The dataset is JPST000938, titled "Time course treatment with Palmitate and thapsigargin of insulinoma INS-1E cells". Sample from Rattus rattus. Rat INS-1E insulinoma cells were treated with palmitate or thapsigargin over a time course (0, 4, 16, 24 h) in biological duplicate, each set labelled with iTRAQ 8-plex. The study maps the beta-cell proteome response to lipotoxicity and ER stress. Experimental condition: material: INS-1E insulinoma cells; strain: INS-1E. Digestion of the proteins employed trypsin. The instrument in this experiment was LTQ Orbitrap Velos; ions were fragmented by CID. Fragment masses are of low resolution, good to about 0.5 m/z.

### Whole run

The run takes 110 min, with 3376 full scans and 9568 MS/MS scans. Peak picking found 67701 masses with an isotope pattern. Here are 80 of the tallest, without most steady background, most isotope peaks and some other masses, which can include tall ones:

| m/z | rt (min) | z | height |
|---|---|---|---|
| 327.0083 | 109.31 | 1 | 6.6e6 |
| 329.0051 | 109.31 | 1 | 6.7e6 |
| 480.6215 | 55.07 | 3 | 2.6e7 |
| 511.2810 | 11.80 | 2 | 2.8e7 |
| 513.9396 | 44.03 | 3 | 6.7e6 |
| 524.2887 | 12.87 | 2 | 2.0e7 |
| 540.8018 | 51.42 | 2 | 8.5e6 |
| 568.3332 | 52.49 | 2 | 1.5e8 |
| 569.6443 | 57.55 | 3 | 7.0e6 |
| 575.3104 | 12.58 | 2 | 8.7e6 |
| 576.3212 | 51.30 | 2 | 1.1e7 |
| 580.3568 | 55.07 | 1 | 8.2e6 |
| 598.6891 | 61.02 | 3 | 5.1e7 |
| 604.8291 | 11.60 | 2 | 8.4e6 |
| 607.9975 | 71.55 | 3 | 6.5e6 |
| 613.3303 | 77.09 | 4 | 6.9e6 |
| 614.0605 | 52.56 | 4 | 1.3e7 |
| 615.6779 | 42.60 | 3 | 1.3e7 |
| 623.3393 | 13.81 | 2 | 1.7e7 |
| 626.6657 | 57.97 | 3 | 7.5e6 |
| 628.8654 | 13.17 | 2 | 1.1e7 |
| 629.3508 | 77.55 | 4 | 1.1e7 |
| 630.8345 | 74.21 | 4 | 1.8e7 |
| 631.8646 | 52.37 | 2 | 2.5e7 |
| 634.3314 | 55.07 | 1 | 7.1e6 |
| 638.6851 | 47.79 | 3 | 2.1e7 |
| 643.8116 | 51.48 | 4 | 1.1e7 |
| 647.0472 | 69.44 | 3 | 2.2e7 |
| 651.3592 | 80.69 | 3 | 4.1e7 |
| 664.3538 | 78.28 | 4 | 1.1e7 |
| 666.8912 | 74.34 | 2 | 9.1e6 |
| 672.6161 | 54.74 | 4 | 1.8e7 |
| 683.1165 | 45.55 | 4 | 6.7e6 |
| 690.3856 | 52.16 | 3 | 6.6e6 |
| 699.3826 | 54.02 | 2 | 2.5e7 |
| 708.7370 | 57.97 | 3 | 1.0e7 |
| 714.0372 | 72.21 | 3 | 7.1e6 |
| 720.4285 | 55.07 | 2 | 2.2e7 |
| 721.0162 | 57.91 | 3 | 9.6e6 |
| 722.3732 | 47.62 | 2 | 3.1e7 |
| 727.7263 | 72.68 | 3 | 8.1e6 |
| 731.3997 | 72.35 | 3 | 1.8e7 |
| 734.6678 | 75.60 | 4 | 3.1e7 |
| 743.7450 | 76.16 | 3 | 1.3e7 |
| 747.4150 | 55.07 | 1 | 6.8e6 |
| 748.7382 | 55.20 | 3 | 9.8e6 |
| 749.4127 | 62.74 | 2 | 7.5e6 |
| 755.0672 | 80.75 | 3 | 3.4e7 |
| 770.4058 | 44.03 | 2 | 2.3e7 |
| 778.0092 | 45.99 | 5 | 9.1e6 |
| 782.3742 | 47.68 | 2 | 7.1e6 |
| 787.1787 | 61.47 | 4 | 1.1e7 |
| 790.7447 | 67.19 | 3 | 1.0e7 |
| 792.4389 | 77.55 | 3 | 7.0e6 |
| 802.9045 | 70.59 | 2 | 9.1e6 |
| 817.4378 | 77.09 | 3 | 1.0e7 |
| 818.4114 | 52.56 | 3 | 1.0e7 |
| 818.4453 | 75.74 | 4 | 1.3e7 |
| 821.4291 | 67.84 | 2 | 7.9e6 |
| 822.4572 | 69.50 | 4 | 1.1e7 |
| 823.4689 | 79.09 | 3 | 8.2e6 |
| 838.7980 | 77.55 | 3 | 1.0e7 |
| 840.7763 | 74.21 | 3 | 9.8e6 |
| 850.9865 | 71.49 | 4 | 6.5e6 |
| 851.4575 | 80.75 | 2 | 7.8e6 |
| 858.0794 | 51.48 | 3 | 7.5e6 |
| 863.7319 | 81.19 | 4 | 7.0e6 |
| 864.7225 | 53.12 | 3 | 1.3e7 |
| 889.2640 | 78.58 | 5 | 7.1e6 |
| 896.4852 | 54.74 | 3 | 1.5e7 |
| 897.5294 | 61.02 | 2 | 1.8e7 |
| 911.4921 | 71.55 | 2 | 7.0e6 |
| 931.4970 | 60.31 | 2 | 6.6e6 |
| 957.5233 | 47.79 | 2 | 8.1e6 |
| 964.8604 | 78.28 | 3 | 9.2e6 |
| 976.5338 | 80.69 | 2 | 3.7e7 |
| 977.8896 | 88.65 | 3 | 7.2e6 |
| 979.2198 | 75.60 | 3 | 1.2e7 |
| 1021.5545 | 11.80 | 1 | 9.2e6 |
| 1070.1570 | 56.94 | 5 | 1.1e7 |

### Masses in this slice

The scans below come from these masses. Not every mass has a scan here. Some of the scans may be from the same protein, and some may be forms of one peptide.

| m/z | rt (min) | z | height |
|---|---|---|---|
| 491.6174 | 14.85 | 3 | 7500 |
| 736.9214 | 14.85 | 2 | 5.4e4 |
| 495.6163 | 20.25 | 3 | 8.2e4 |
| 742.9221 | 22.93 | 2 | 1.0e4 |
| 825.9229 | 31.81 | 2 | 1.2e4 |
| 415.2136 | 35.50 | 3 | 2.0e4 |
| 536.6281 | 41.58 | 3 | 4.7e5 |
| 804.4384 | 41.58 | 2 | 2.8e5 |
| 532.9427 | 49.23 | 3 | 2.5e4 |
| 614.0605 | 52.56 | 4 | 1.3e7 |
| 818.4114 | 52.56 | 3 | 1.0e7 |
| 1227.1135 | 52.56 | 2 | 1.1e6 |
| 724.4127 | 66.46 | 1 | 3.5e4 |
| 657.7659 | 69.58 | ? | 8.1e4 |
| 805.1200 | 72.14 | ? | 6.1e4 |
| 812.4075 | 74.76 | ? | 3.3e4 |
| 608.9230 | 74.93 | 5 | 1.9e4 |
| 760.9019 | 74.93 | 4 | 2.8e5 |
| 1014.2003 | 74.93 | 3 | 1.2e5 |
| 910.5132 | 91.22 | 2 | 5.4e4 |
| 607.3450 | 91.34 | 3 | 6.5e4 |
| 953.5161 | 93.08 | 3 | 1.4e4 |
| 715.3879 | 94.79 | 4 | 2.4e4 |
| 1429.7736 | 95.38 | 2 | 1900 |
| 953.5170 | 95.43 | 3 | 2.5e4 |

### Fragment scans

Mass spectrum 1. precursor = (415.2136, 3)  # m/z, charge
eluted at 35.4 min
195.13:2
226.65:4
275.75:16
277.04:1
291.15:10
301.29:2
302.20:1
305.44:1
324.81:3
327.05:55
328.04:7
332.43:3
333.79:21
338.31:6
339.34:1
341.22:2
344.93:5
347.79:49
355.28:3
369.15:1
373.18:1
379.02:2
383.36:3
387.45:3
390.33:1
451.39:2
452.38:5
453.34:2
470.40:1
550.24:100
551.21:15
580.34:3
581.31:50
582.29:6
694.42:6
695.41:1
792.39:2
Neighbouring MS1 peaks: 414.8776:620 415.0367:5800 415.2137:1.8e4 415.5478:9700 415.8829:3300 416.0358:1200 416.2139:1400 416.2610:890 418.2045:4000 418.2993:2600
Peak labels:
- 550.24: y(4)
- 581.31: b(2)
- 347.79: b(3) 2+
- 275.75: y(4) 2+
- 551.21: y(4) 13C
- 291.15: b(2) 2+
- 694.42: b(3)
- 582.29: b(2) 13C
- 338.31: y(2)
- 452.38: b(1)
- 332.43: y(5) 2+
- 792.39: y(6)
- 695.41: b(3) 13C
Suggested sequence: [iTRAQ8plex]-M[Oxidation]ELPDYR (prob. 99%)
From: NADH dehydrogenase [ubiquinone] 1 beta subcomplex subunit 3 (Ndufb3, A0A8I5Y9A4, Rattus norvegicus)

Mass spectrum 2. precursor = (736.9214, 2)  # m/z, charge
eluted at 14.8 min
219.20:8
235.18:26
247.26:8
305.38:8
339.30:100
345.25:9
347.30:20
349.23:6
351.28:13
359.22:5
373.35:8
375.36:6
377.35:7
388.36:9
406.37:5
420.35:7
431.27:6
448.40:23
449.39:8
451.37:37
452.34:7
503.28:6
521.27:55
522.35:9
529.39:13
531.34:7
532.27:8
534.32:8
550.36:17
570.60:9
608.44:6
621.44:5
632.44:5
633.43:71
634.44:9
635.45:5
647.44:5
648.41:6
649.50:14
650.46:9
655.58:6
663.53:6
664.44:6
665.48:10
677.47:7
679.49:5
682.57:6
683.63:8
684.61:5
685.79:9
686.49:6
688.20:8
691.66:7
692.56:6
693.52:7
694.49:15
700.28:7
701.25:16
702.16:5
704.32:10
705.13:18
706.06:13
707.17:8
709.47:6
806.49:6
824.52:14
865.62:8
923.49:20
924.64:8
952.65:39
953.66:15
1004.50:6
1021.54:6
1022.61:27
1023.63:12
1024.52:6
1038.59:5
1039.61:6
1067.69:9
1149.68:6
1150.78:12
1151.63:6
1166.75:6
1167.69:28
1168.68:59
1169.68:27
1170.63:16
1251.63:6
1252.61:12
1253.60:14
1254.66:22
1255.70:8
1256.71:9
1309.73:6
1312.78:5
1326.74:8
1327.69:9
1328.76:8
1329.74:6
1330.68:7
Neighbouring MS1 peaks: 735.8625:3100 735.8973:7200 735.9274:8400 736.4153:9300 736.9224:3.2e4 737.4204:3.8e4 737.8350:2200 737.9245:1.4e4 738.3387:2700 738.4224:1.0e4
Peak labels:
- 521.27: b(2)
- 952.65: y(6)
- 451.37: y(1)
- 1022.61: b(7)
- 923.49: b(6)
- 550.36: y(2)
- 953.66: y(6) 13C
- 824.52: b(5)
- 649.50: y(3)
- 1023.63: b(7) 13C
- 522.35: b(2) 13C
- 1067.69: y(7)
- 924.64: b(6) 13C
- 534.32: y(7) 2+
- 865.62: y(5)
- 677.47: b(4)-H2O
- 452.34: y(1) 13C
- 1004.50: b(7)-H2O
- 608.44: b(3)
- 806.49: b(5)-H2O
- 503.28: b(2)-H2O
- 406.37: b(1)
- 632.44: y(3)-NH3
Suggested sequence: [iTRAQ8plex]-TDSSEVVK[iTRAQ8plex] (prob. 98%)
From: E3 ubiquitin-protein ligase UHRF (Uhrf2, A0ABK0LZ93, Rattus norvegicus)

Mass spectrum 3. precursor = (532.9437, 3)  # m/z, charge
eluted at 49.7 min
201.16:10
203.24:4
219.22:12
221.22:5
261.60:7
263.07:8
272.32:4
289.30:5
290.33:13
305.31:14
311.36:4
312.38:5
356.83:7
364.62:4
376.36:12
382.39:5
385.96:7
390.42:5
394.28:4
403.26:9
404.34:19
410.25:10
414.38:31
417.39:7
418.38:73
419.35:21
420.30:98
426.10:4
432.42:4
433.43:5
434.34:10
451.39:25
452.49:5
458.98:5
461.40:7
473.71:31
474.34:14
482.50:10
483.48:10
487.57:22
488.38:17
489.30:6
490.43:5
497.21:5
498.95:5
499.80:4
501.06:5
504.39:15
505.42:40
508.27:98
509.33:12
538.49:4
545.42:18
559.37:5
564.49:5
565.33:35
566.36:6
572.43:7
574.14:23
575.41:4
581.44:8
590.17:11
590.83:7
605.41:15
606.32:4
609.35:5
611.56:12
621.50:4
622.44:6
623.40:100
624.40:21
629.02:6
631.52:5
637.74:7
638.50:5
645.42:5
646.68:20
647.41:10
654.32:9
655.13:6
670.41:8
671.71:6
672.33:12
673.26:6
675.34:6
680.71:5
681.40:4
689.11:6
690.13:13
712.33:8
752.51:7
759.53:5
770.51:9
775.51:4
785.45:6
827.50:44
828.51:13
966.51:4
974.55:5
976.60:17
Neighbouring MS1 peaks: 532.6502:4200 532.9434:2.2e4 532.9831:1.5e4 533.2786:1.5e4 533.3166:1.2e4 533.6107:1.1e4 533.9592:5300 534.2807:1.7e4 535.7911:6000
Peak labels:
- 623.40: y(3)
- 508.27: y(2)
- 418.38: b(1)
- 827.50: b(4)
- 565.33: b(2)
- 414.38: b(4) 2+
- 451.39: y(1)
- 574.14: b(7) 2+
- 419.35: b(1) 13C
- 624.40: y(3) 13C
- 545.42: b(6) 2+
- 605.41: y(3)-H2O
- 828.51: b(4) 13C
- 509.33: y(2) 13C
- 590.17: y(7) 2+
- 434.34: y(1)-NH3 or y(5)-H2O 2+
- 770.51: y(4)
- 581.44: y(7)-H2O 2+
- 712.33: b(3)
- 566.36: b(2) 13C
- 452.49: y(1) 13C
- 974.55: b(5)
- 606.32: y(3)-H2O 13C
Suggested sequence: [iTRAQ8plex]-LM[Oxidation]M[Oxidation]DFDGK[iTRAQ8plex] (prob. 99%)
From: RNA-binding protein 47 (Rbm47, Q66H68, Rattus norvegicus)

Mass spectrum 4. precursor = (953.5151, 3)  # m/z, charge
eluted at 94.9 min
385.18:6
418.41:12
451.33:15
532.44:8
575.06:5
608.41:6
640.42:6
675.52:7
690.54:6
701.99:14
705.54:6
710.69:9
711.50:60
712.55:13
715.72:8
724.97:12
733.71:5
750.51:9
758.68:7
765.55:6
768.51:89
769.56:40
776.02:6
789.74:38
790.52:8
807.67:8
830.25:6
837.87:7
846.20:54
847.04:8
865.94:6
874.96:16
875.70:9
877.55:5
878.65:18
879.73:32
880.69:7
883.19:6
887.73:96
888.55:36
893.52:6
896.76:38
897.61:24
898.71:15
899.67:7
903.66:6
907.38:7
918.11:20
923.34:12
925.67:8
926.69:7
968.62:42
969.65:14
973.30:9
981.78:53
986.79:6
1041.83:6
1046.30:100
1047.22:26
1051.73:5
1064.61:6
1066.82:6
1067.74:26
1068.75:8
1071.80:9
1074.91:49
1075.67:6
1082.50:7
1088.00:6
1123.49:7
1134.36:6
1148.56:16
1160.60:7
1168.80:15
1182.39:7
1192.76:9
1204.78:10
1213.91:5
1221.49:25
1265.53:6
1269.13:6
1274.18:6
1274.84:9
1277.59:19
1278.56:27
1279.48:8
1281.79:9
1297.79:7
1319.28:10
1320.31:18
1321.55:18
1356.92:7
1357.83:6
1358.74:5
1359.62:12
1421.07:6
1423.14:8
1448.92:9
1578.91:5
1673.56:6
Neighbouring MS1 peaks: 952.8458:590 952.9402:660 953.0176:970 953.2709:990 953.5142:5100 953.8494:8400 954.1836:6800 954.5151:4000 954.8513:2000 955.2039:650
Peak labels:
- 1046.30: b(17) 2+
- 887.73: b(14)-H2O 2+
- 768.51: y(4)
- 711.50: y(3)
- 846.20: b(13) 2+
- 981.78: b(16) 2+
- 1074.91: b(18) 2+
- 968.62: y(6)
- 769.56: y(4) 13C
- 789.74: b(12) 2+
- 896.76: b(14) 2+
- 1067.74: y(7)
- 1221.49: y(20) 2+
- 1148.56: b(8)
- 451.33: y(1)
- 1168.80: y(8)
- 969.65: y(6) 13C
- 712.55: y(3) 13C
- 418.41: b(1)
- 724.97: b(11) 2+
- 1204.78: b(20) 2+
- 750.51: y(4)-H2O
- 1281.79: y(9)
- 1448.92: b(11)
- 1068.75: y(7) 13C
- 675.52: b(10) 2+
- 705.54: b(4)
- 575.06: b(8) 2+
Suggested sequence: [iTRAQ8plex]-LSISGRDDNSVELTVAEGPYK[iTRAQ8plex] (prob. 99%)
From: Glucosidase II alpha subunit (Ganab, D3ZAN3, Rattus norvegicus)

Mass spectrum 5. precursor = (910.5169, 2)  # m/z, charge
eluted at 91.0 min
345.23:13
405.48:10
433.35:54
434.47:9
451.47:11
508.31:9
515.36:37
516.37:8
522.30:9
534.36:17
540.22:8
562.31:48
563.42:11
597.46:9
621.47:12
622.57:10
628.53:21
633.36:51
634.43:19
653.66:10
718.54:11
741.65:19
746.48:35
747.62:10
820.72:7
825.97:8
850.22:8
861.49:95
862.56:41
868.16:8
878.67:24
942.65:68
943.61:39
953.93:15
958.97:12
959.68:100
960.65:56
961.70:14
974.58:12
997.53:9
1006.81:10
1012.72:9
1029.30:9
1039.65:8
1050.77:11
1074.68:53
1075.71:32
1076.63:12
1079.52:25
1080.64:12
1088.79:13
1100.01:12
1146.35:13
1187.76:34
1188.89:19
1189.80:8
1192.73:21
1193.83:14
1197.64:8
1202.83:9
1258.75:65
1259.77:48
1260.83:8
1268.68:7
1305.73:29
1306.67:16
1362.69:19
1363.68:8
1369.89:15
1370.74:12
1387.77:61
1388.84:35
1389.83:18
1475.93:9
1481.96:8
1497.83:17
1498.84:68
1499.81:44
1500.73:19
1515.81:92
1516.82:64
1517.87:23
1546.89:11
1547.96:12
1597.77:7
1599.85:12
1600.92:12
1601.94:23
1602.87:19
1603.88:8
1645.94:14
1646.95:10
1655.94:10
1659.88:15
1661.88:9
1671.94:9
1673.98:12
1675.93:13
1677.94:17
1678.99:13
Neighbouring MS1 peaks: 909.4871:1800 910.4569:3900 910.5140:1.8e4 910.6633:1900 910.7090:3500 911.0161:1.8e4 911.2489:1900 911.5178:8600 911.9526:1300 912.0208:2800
Peak labels:
- 959.68: y(8)
- 861.49: b(5)
- 1258.75: y(11)
- 1387.77: y(12)
- 960.65: y(8) 13C
- 433.35: b(1)
- 1074.68: y(9)
- 633.36: b(3)
- 562.31: b(2)
- 1259.77: y(11) 13C
- 862.56: b(5) 13C
- 515.36: y(5)
- 1388.84: y(12) 13C
- 746.48: b(4)
- 1187.76: y(10)
- 1075.71: y(9) 13C
- 1305.73: b(8)
- 1079.52: b(6)
- 628.53: y(6)
- 1192.73: b(7)
- 741.65: y(7)
- 634.43: b(3) 13C
- 1362.69: b(9)
- 1188.89: y(10) 13C
- 534.36: a(2)
- 1306.67: b(8) 13C
- 1645.94: b(12)
- 1193.83: b(7) 13C
- 345.23: y(3)
- 1547.96: b(11) 13C
- 1080.64: b(6) 13C
- 563.42: b(2) 13C
- 718.54: a(4)
- 1546.89: b(11)
- 747.62: b(4) 13C
- 1646.95: b(12) 13C
- 1475.93: b(10)
- 434.47: b(1) 13C
- 516.37: y(5) 13C
- 1363.68: b(9) 13C
Suggested sequence: [iTRAQ8plex]-QEAIDW[Dioxidation]LLGLAVR (prob. 90%)
From: RNA transcription, translation and transport factor protein (Rtraf, Q6QI16, Rattus norvegicus)

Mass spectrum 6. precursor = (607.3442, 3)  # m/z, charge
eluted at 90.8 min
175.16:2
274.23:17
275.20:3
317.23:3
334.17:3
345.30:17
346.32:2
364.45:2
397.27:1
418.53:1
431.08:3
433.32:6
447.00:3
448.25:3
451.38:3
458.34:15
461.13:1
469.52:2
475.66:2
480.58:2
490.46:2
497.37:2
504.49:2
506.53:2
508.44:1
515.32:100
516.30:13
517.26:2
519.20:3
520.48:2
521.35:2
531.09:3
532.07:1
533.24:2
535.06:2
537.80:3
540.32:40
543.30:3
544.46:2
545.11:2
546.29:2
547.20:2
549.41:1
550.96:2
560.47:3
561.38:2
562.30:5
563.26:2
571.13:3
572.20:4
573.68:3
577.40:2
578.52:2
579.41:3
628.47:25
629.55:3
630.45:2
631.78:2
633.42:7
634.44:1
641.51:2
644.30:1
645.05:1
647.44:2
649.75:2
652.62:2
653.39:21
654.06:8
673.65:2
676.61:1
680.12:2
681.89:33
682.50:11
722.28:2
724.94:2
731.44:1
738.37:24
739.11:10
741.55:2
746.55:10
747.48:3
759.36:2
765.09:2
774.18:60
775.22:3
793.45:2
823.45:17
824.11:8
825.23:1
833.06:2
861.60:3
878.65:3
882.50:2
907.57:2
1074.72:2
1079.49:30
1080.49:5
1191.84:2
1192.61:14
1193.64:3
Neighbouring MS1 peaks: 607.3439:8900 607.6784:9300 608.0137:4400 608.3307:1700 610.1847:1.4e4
The same neutral mass as scan 5, in a different charge state and at about the same time. Shared peaks include that scan's b(4), b(5), b(6), b(7), y(3), y(5), y(6) and y(9).
Peak labels:
- 515.32: y(5)
- 774.18: b(11) 2+
- 540.32: b(6) 2+
- 681.89: b(9) 2+
- 1079.49: b(6)
- 628.47: y(6)
- 738.37: b(10) 2+
- 653.39: b(8) 2+
- 345.30: y(3)
- 274.23: y(2)
- 823.45: b(12) 2+
- 458.34: y(4)
- 1192.61: b(7)
- 516.30: y(5) 13C
- 746.55: b(4)
- 633.42: b(3)
- 433.32: b(1)
- 1080.49: b(6) 13C
- 562.30: b(2)
- 629.55: y(6) 13C
- 1193.64: b(7) 13C
- 537.80: y(9) 2+
- 747.48: b(4) 13C
- 861.60: b(5)
- 1074.72: y(9)
- 497.37: y(5)-H2O
- 563.26: b(2) 13C
- 634.44: b(3) 13C
Suggested sequence: [iTRAQ8plex]-QEAIDW[Dioxidation]LLGLAVR (prob. 90%)
From: RNA transcription, translation and transport factor protein (Rtraf, Q6QI16, Rattus norvegicus)

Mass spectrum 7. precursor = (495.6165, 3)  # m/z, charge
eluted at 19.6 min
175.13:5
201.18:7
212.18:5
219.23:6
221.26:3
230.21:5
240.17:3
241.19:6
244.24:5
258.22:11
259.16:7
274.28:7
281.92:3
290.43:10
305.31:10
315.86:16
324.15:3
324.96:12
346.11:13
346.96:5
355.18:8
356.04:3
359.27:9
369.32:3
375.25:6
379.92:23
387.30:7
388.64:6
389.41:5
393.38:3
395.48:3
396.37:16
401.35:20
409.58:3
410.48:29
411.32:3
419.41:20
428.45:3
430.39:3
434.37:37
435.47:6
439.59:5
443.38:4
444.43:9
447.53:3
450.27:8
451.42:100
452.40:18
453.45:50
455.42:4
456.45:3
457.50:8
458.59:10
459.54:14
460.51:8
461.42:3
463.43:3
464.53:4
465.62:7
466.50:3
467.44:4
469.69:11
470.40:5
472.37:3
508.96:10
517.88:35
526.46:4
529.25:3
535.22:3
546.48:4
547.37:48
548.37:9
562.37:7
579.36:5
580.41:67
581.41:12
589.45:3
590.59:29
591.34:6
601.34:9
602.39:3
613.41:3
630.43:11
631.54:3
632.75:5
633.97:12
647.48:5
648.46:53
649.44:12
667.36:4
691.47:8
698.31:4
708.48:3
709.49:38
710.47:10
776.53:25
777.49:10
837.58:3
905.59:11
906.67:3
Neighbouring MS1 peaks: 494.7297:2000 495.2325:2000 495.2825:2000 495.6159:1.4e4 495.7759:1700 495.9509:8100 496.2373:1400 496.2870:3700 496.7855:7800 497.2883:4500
Peak labels:
- 451.42: y(1)
- 580.41: y(2)
- 648.46: b(3)
- 453.45: b(5) 2+
- 547.37: b(2)
- 709.49: y(3)
- 434.37: b(1)
- 517.88: b(6) 2+
- 410.48: y(4)-H2O 2+
- 776.53: b(4)
- 379.92: b(4)-H2O 2+
- 419.41: y(4) 2+
- 452.40: y(1) 13C
- 649.44: b(3) 13C
- 581.41: y(2) 13C
- 905.59: b(5)
- 469.69: y(5) 2+
- 630.43: b(3)-H2O
- 508.96: b(6)-H2O 2+
- 710.47: y(3) 13C
- 777.49: b(4) 13C
- 444.43: b(5)-H2O 2+
- 548.37: b(2) 13C
- 691.47: y(3)-H2O
- 435.47: b(1) 13C
- 526.46: y(6) 2+
- 631.54: b(3)-H2O 13C
- 837.58: y(4)
- 906.67: b(5) 13C
Suggested sequence: [iTRAQ8plex]-ELTQEEK[iTRAQ8plex] (prob. 99%)
From: Translation initiation factor eIF2B subunit delta (Eif2b4, Q63186, Rattus norvegicus)

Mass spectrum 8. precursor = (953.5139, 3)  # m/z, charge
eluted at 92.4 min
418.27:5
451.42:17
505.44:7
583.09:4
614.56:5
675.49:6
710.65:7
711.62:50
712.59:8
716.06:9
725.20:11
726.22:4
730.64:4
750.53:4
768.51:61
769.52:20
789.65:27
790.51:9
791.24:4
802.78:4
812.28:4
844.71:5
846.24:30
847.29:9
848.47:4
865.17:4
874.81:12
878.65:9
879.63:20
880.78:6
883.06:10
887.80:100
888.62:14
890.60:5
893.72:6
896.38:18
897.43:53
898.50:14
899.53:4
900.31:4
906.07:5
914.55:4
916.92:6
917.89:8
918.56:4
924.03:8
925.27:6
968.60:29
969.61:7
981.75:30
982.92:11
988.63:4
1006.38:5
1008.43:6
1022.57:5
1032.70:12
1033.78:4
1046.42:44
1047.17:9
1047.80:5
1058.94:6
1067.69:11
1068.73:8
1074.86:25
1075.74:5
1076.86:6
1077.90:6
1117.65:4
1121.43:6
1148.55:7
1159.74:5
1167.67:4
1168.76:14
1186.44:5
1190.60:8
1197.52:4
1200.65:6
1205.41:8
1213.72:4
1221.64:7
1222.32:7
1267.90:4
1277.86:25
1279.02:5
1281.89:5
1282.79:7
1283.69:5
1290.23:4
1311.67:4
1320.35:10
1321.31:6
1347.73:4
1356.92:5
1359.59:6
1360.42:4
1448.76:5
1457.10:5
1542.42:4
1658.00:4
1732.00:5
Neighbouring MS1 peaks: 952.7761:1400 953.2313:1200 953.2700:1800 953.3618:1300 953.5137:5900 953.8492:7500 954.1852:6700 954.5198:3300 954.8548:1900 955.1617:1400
Same precursor as scan 4, but 3 min earlier. Recurring here: scan 4's b(18) 2+, y(1), y(3), y(4), y(6), y(7), y(8) and y(9).
Peak labels:
- 887.80: b(14)-H2O 2+
- 768.51: y(4)
- 897.43: y(5)
- 711.62: y(3)
- 1046.42: b(17) 2+
- 981.75: b(16) 2+
- 846.24: b(13) 2+
- 968.60: y(6)
- 789.65: b(12) 2+
- 1074.86: b(18) 2+
- 769.52: y(4) 13C
- 879.63: y(5)-H2O
- 896.38: b(14) 2+
- 451.42: y(1)
- 898.50: y(5) 13C
- 1168.76: y(8)
- 725.20: b(11) 2+
- 1067.69: y(7)
- 716.06: b(11)-H2O 2+
- 712.59: y(3) 13C
- 1068.73: y(7) 13C
- 969.61: y(6) 13C
- 505.44: b(2)
- 880.78: y(5)-H2O 13C
- 675.49: b(10) 2+
- 1281.89: y(9)
- 614.56: y(2)
- 1448.76: b(11)
- 750.53: y(4)-H2O
- 918.56: b(6)
Suggested sequence: [iTRAQ8plex]-LSISGRDDNSVELTVAEGPYK[iTRAQ8plex] (prob. 99%)
From: Glucosidase II alpha subunit (Ganab, D3ZAN3, Rattus norvegicus)

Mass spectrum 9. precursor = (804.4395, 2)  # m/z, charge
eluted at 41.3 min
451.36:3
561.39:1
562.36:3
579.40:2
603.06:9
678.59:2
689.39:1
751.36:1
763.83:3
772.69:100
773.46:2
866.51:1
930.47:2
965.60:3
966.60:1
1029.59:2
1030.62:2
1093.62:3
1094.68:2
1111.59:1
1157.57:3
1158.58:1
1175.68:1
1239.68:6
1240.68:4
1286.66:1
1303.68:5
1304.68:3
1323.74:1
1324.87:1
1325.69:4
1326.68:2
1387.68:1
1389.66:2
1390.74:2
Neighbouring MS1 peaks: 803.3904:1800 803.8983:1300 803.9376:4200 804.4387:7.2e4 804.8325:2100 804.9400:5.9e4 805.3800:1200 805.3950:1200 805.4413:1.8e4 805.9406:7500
Peak labels:
- 603.06: y(7) 2+
- 451.36: y(1)
- 1157.57: b(9)
- 562.36: y(2)-NH3
- 1029.59: b(8)
- 678.59: y(3)
- 579.40: y(2)
- 930.47: b(7)
- 1158.58: b(9) 13C
- 561.39: y(2)-H2O
Suggested sequence: [Acetyl]-M[Oxidation]VDREQLVQK[iTRAQ8plex] (prob. 90%)
From: 14-3-3 protein gamma (Ywhag, P61983, Rattus norvegicus)

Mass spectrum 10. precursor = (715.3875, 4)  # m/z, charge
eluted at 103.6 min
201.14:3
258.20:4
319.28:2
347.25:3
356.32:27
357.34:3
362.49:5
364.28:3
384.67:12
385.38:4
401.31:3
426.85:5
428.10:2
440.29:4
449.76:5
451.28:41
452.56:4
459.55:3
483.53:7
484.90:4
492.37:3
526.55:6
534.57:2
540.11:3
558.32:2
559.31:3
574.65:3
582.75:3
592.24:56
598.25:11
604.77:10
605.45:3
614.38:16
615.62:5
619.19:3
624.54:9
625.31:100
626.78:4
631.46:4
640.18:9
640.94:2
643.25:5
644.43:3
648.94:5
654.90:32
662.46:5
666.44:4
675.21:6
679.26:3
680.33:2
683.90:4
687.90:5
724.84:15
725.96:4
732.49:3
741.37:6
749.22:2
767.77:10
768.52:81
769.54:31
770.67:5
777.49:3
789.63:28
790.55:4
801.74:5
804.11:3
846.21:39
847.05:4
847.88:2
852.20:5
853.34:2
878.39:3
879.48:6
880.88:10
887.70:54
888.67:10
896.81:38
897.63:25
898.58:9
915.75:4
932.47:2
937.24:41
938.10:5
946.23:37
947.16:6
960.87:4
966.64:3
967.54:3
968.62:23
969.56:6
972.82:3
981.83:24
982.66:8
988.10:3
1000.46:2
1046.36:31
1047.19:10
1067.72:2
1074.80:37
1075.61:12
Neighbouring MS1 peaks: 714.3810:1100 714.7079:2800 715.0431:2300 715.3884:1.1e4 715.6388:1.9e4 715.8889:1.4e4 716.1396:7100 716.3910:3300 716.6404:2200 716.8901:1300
Same neutral mass as scan 8, in a different charge state, but 11 min later. The peaks in common include scan 8's b(16) 2+, b(17) 2+, b(18) 2+, y(1), y(2), y(4), y(6) and y(7).
Peak labels:
- 768.52: y(4)
- 887.70: b(14)-H2O 2+
- 451.28: y(1)
- 937.24: b(15)-H2O 2+
- 846.21: b(13) 2+
- 896.81: b(14) 2+
- 1074.80: b(18) 2+
- 946.23: b(15) 2+
- 769.54: y(4) 13C
- 1046.36: b(17) 2+
- 789.63: b(12) 2+
- 356.32: y(3) 2+
- 981.83: b(16) 2+
- 968.62: y(6)
- 614.38: y(2)
- 724.84: b(11) 2+
- 969.56: y(6) 13C
- 1067.72: y(7)
Suggested sequence: [iTRAQ8plex]-LSISGRDDNSVELTVAEGPYK[iTRAQ8plex] (prob. 99%)
From: Glucosidase II alpha subunit (Ganab, D3ZAN3, Rattus norvegicus)

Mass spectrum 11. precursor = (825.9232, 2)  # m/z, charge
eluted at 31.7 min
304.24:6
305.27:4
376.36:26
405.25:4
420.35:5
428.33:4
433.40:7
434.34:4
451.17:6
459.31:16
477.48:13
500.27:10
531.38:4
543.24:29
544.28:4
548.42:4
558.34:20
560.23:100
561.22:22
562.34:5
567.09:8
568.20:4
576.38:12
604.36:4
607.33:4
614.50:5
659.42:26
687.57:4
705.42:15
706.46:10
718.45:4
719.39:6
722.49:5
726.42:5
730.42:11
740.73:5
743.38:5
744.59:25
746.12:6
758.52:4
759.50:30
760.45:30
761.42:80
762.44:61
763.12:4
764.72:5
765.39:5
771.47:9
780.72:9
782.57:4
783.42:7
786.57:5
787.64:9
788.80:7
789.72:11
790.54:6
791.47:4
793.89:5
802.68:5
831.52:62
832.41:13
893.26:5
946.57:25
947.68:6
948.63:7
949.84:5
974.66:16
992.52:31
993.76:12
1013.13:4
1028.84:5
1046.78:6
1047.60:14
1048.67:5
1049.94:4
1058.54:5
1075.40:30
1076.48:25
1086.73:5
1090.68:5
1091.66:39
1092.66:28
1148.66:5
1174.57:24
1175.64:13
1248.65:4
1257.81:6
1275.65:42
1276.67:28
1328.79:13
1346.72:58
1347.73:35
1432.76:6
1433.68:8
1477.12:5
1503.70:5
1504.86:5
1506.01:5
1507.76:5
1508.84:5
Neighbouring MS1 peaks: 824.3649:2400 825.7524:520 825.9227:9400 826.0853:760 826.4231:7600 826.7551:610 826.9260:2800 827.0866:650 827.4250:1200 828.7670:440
Peak labels:
- 560.23: y(5)
- 831.52: y(8)
- 1275.65: y(12)
- 1091.66: b(8)
- 992.52: b(7)
- 1075.40: y(10)
- 543.24: y(5)-NH3
- 1092.66: b(8) 13C
- 1276.67: y(12) 13C
- 659.42: y(6)
- 376.36: b(1)
- 1076.48: y(10) 13C
- 946.57: y(9)
- 1174.57: y(11)
- 561.22: y(5) 13C
- 558.34: b(3)-H2O
- 974.66: b(7)-H2O
- 459.31: b(2)-H2O
- 705.42: b(4)
- 1175.64: y(11) 13C
- 832.41: y(8) 13C
- 477.48: b(2)
- 576.38: b(3)
- 730.42: y(7)
- 947.68: y(9) 13C
- 1058.54: y(10)-NH3
- 548.42: a(3)
- 544.28: y(5)-NH3 13C
- 687.57: b(4)-H2O
Suggested sequence: [iTRAQ8plex]-ATVEDTAVPAGC[Carbamidomethyl]R (prob. 99%)
From: N-acetylglucosamine-1-phosphodiester alpha-N-acetylglucosaminidase (Nagpa, A0ABK0LSP1, Rattus norvegicus)

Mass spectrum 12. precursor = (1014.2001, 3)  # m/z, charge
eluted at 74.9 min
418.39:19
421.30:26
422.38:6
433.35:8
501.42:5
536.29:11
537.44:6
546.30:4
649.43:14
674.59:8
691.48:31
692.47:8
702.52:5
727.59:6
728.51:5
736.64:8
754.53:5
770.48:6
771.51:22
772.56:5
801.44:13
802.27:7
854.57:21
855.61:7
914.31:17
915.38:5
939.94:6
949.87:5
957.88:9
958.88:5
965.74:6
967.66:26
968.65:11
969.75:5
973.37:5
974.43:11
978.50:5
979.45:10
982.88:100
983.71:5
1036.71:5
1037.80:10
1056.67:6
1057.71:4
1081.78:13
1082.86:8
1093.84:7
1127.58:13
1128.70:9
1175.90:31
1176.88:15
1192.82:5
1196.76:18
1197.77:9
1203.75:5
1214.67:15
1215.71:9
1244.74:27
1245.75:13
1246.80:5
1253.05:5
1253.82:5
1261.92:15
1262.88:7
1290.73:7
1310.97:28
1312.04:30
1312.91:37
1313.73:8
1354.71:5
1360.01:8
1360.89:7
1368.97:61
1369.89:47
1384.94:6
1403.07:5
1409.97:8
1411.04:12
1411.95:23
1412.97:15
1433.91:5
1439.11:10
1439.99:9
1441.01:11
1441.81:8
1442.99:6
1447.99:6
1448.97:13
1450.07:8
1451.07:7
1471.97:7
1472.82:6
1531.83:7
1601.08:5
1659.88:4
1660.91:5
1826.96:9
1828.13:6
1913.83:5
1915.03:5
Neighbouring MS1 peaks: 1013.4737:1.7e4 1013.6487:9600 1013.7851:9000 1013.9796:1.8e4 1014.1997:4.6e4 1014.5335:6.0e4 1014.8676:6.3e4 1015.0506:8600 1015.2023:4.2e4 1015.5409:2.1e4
Peak labels:
- 691.48: b(4)
- 1175.90: y(16) 2+
- 1312.04: y(19) 2+
- 1310.97: b(17) 2+
- 1244.74: y(7)
- 421.30: y(3)
- 967.66: b(6)
- 854.57: b(5)
- 418.39: b(1)
- 1196.76: b(15) 2+ or b(8)-H2O
- 914.31: y(12) 2+
- 1261.92: y(18) 2+
- 1214.67: b(8)
- 649.43: y(5)
- 801.44: y(10) 2+
- 1245.75: y(7) 13C
- 1081.78: y(6)
- 1127.58: b(7)
- 536.29: y(4)
- 968.65: b(6) 13C
- 1037.80: y(14) 2+
- 1826.96: y(12)
- 1128.70: b(7) 13C
- 957.88: y(13) 2+
- 1215.71: b(8) 13C
- 692.47: b(4) 13C
- 736.64: y(9) 2+
- 1082.86: y(6) 13C
- 855.61: b(5) 13C
- 1471.97: y(9)
- 422.38: y(3) 13C
- 1472.82: y(9) 13C
- 1828.13: y(12) 13C
- 1601.08: y(10)
- 1433.91: b(19) 2+
- 501.42: b(2)-H2O
Suggested sequence: [iTRAQ8plex]-ITGDYLC[Carbamidomethyl]SPEENIYK[iTRAQ8plex]IDFVR (prob. 99%)
From: Protein unc-119 homolog A (Unc119, Q62885, Rattus norvegicus)

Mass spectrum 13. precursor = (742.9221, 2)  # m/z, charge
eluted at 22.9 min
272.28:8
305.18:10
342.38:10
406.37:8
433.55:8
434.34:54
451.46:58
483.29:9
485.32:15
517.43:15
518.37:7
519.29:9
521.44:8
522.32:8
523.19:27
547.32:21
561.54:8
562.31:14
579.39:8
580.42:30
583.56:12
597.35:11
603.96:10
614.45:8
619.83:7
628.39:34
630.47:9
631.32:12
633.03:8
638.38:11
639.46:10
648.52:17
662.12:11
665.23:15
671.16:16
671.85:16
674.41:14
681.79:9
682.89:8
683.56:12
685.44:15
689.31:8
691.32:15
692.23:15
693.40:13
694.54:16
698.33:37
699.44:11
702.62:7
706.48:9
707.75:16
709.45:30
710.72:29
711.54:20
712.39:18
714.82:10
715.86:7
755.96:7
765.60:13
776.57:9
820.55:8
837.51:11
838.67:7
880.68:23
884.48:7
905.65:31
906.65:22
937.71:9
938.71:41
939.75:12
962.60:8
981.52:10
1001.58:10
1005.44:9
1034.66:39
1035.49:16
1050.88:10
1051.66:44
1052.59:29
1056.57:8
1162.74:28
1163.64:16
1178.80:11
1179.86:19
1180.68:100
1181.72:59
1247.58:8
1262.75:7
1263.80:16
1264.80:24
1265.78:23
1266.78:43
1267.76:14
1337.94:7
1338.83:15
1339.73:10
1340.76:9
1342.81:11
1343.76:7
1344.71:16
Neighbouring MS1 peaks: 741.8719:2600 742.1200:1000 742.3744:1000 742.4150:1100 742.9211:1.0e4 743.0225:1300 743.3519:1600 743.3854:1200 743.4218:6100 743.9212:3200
Same neutral mass as scan 7, at another charge, but 3 min later. Shared peaks include scan 7's b(2), b(3), b(4), b(5), y(1), y(2), y(3) and y(4).
Peak labels:
- 451.46: y(1)
- 434.34: b(1)
- 1051.66: y(6)
- 938.71: y(5)
- 1034.66: b(6)
- 905.65: b(5)
- 580.42: y(2)
- 709.45: y(3)
- 1052.59: y(6) 13C
- 906.65: b(5) 13C
- 547.32: b(2)
- 648.52: b(3)
- 1035.49: b(6) 13C
- 939.75: y(5) 13C
- 837.51: y(4)
- 776.57: b(4)
- 630.47: b(3)-H2O
- 406.37: a(1)
- 820.55: y(4)-NH3
- 838.67: y(4) 13C
Suggested sequence: [iTRAQ8plex]-ELTQEEK[iTRAQ8plex] (prob. 99%)
From: Translation initiation factor eIF2B subunit delta (Eif2b4, Q63186, Rattus norvegicus)

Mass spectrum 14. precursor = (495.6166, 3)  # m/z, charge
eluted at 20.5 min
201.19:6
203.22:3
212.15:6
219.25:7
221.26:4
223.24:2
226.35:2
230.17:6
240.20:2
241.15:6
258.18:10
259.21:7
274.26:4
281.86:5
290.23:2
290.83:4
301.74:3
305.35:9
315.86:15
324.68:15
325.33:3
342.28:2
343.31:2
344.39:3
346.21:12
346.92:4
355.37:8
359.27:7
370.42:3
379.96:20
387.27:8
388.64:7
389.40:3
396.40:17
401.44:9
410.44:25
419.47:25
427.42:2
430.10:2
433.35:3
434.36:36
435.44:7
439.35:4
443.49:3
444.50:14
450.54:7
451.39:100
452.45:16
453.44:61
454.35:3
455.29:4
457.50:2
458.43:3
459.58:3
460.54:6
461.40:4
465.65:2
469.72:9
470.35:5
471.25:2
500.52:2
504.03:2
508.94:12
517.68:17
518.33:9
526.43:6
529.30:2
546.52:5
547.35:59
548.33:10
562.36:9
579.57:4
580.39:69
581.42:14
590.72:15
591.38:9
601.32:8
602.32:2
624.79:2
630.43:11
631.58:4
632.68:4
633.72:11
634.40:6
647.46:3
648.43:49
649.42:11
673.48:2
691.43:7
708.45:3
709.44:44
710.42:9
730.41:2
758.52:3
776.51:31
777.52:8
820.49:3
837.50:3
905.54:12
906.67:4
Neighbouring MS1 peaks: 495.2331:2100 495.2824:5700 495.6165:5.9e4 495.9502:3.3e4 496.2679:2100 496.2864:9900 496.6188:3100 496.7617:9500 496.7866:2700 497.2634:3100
The same precursor as scan 7. Shared peaks include that scan's b(5), b(5) 2+, y(1), y(2), y(3), y(4), y(4) 2+ and y(5) 2+.
Peak labels:
- 451.39: y(1)
- 580.39: y(2)
- 453.44: b(5) 2+
- 547.35: b(2)
- 648.43: b(3)
- 709.44: y(3)
- 434.36: b(1)
- 776.51: b(4)
- 410.44: y(4)-H2O 2+
- 419.47: y(4) 2+
- 379.96: b(4)-H2O 2+
- 452.45: y(1) 13C
- 581.42: y(2) 13C
- 444.50: b(5)-H2O 2+
- 508.94: b(6)-H2O 2+
- 905.54: b(5)
- 649.42: b(3) 13C
- 630.43: b(3)-H2O
- 548.33: b(2) 13C
- 469.72: y(5) 2+
- 710.42: y(3) 13C
- 562.36: y(2)-H2O
- 777.52: b(4) 13C
- 691.43: y(3)-H2O
- 435.44: b(1) 13C
- 906.67: b(5) 13C
- 631.58: b(3)-H2O 13C
- 837.50: y(4)
Suggested sequence: [iTRAQ8plex]-ELTQEEK[iTRAQ8plex] (prob. 99%)
From: Translation initiation factor eIF2B subunit delta (Eif2b4, Q63186, Rattus norvegicus)

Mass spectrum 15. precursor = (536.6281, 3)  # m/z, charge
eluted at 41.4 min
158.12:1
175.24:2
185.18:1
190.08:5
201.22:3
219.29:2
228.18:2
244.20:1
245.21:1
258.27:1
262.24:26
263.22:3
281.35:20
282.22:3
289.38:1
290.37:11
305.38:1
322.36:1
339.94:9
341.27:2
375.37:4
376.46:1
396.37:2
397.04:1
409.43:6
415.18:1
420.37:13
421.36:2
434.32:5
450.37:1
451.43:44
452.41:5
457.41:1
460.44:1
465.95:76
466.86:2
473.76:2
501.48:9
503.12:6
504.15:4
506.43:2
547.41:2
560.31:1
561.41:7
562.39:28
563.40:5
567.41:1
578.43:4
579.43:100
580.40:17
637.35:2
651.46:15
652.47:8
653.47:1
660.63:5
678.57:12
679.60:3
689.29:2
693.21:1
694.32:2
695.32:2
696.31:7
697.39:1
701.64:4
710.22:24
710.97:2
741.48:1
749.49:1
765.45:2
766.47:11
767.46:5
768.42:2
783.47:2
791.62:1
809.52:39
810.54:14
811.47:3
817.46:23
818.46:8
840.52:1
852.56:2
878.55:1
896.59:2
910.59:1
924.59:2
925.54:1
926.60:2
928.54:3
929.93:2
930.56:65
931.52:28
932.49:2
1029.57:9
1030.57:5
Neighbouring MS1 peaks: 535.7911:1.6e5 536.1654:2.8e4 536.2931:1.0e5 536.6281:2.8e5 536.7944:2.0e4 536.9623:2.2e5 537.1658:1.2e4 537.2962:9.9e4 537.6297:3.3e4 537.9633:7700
The same neutral mass as scan 9, at another charge and at about the same time. The peaks in common include scan 9's b(7), b(8), y(1), y(2) and y(3).
Peak labels:
- 579.43: y(2)
- 465.95: b(7) 2+
- 930.56: b(7)
- 451.43: y(1)
- 562.39: y(2)-NH3
- 931.52: b(7) 13C
- 710.22: y(9) 2+
- 817.46: b(6)
- 580.40: y(2) 13C
- 651.46: y(8)-H2O 2+
- 678.57: y(3)
- 290.37: y(2) 2+
- 1029.57: b(8)
- 339.94: y(3) 2+
- 818.46: b(6) 13C
- 409.43: b(6) 2+
- 190.08: b(1)
- 452.41: y(1) 13C
- 1030.57: b(8) 13C
- 563.40: y(2)-NH3 13C
- 679.60: y(3) 13C
Suggested sequence: [Acetyl]-M[Oxidation]VDREQLVQK[iTRAQ8plex] (prob. 99%)
From: 14-3-3 protein gamma (Ywhag, P61983, Rattus norvegicus)

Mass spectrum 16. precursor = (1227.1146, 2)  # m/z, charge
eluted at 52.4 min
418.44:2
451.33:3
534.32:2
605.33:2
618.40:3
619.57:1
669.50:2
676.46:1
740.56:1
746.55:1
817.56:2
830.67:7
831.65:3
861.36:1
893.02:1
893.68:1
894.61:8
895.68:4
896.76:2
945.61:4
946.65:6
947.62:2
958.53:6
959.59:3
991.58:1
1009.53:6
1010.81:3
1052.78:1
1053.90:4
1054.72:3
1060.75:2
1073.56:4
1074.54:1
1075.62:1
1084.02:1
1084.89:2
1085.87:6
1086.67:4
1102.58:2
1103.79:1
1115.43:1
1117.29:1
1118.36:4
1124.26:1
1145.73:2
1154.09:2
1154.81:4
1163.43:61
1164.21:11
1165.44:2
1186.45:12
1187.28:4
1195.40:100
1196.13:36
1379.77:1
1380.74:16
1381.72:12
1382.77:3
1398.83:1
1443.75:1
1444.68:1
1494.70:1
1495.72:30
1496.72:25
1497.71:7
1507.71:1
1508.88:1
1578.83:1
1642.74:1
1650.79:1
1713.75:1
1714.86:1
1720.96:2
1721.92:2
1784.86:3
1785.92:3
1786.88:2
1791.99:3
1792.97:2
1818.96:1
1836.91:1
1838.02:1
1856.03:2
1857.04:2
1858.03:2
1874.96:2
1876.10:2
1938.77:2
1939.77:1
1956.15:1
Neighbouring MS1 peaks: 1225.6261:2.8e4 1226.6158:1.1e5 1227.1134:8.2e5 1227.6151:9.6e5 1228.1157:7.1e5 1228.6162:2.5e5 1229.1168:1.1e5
Peak labels:
- 1495.72: b(10)
- 1496.72: b(10) 13C
- 1380.74: b(9)
- 1381.72: b(9) 13C
- 958.53: y(6)
- 1009.53: y(15)-H2O 2+
- 946.65: b(6)
- 1073.56: y(7)
- 451.33: y(1)
- 1785.92: b(13) 13C
- 959.59: y(6) 13C
- 618.40: b(3)
- 1784.86: b(13)
- 817.56: b(5)
- 1856.03: b(14)
- 1102.58: b(7)
- 1857.04: b(14) 13C
- 947.62: b(6) 13C
- 1074.54: y(7) 13C
- 619.57: b(3) 13C
Suggested sequence: [iTRAQ8plex]-LAEQAERYDDM[Oxidation]AAAM[Oxidation]K[iTRAQ8plex] (prob. 98%)
From: 14-3-3 protein gamma (Ywhag, P61983, Rattus norvegicus) (or a close relative)

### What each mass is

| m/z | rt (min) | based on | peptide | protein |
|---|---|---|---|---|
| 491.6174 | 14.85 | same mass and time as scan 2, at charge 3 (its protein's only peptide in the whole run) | [iTRAQ8plex]-TDSSEVVK[iTRAQ8plex] | Uhrf2 (rests on one peptide) |
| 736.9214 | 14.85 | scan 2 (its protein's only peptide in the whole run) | [iTRAQ8plex]-TDSSEVVK[iTRAQ8plex] | Uhrf2 (rests on one peptide) |
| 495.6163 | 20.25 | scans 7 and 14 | [iTRAQ8plex]-ELTQEEK[iTRAQ8plex] | Eif2b4 |
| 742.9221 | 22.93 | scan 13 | [iTRAQ8plex]-ELTQEEK[iTRAQ8plex] | Eif2b4 |
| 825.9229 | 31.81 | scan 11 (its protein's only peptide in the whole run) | [iTRAQ8plex]-ATVEDTAVPAGC[Carbamidomethyl]R | Nagpa (rests on one peptide) |
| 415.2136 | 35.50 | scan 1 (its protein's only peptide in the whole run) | [iTRAQ8plex]-M[Oxidation]ELPDYR | Ndufb3 (rests on one peptide) |
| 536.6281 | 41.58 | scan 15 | [Acetyl]-M[Oxidation]VDREQLVQK[iTRAQ8plex] | Ywhag |
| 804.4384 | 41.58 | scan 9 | [Acetyl]-M[Oxidation]VDREQLVQK[iTRAQ8plex] | Ywhag |
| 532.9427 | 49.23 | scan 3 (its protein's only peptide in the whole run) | [iTRAQ8plex]-LM[Oxidation]M[Oxidation]DFDGK[iTRAQ8plex] | Rbm47 (rests on one peptide) |
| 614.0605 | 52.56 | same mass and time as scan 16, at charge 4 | [iTRAQ8plex]-LAEQAERYDDM[Oxidation]AAAM[Oxidation]K[iTRAQ8plex] | Ywhag (or a close relative) |
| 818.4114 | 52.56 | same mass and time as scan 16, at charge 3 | [iTRAQ8plex]-LAEQAERYDDM[Oxidation]AAAM[Oxidation]K[iTRAQ8plex] | Ywhag (or a close relative) |
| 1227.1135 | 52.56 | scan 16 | [iTRAQ8plex]-LAEQAERYDDM[Oxidation]AAAM[Oxidation]K[iTRAQ8plex] | Ywhag (or a close relative) |
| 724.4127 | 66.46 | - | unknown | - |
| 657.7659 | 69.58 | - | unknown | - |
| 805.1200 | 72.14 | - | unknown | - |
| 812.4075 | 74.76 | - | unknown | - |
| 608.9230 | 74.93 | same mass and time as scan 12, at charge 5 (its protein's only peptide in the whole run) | [iTRAQ8plex]-ITGDYLC[Carbamidomethyl]SPEENIYK[iTRAQ8plex]IDFVR | Unc119 (rests on one peptide) |
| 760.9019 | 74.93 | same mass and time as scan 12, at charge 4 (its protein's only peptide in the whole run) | [iTRAQ8plex]-ITGDYLC[Carbamidomethyl]SPEENIYK[iTRAQ8plex]IDFVR | Unc119 (rests on one peptide) |
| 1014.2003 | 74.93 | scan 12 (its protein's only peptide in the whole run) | [iTRAQ8plex]-ITGDYLC[Carbamidomethyl]SPEENIYK[iTRAQ8plex]IDFVR | Unc119 (rests on one peptide) |
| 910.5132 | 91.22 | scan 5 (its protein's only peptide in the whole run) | [iTRAQ8plex]-QEAIDW[Dioxidation]LLGLAVR | Rtraf (rests on one peptide) |
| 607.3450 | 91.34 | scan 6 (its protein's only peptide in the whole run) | [iTRAQ8plex]-QEAIDW[Dioxidation]LLGLAVR | Rtraf (rests on one peptide) |
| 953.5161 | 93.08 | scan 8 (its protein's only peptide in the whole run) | [iTRAQ8plex]-LSISGRDDNSVELTVAEGPYK[iTRAQ8plex] | Ganab (rests on one peptide) |
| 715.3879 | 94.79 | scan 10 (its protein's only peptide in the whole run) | [iTRAQ8plex]-LSISGRDDNSVELTVAEGPYK[iTRAQ8plex] | Ganab (rests on one peptide) |
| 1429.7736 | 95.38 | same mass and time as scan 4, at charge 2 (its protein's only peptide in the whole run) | [iTRAQ8plex]-LSISGRDDNSVELTVAEGPYK[iTRAQ8plex] | Ganab (rests on one peptide) |
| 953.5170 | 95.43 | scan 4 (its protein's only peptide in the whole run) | [iTRAQ8plex]-LSISGRDDNSVELTVAEGPYK[iTRAQ8plex] | Ganab (rests on one peptide) |

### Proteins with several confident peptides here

- Scans 9, 15 and 16: 2 peptides of 14-3-3 protein gamma (Ywhag, P61983, Rattus norvegicus). These scans cover residues 1-10 and 13-28 of its 247 residues. 1 of the peptides could also come from a close relative.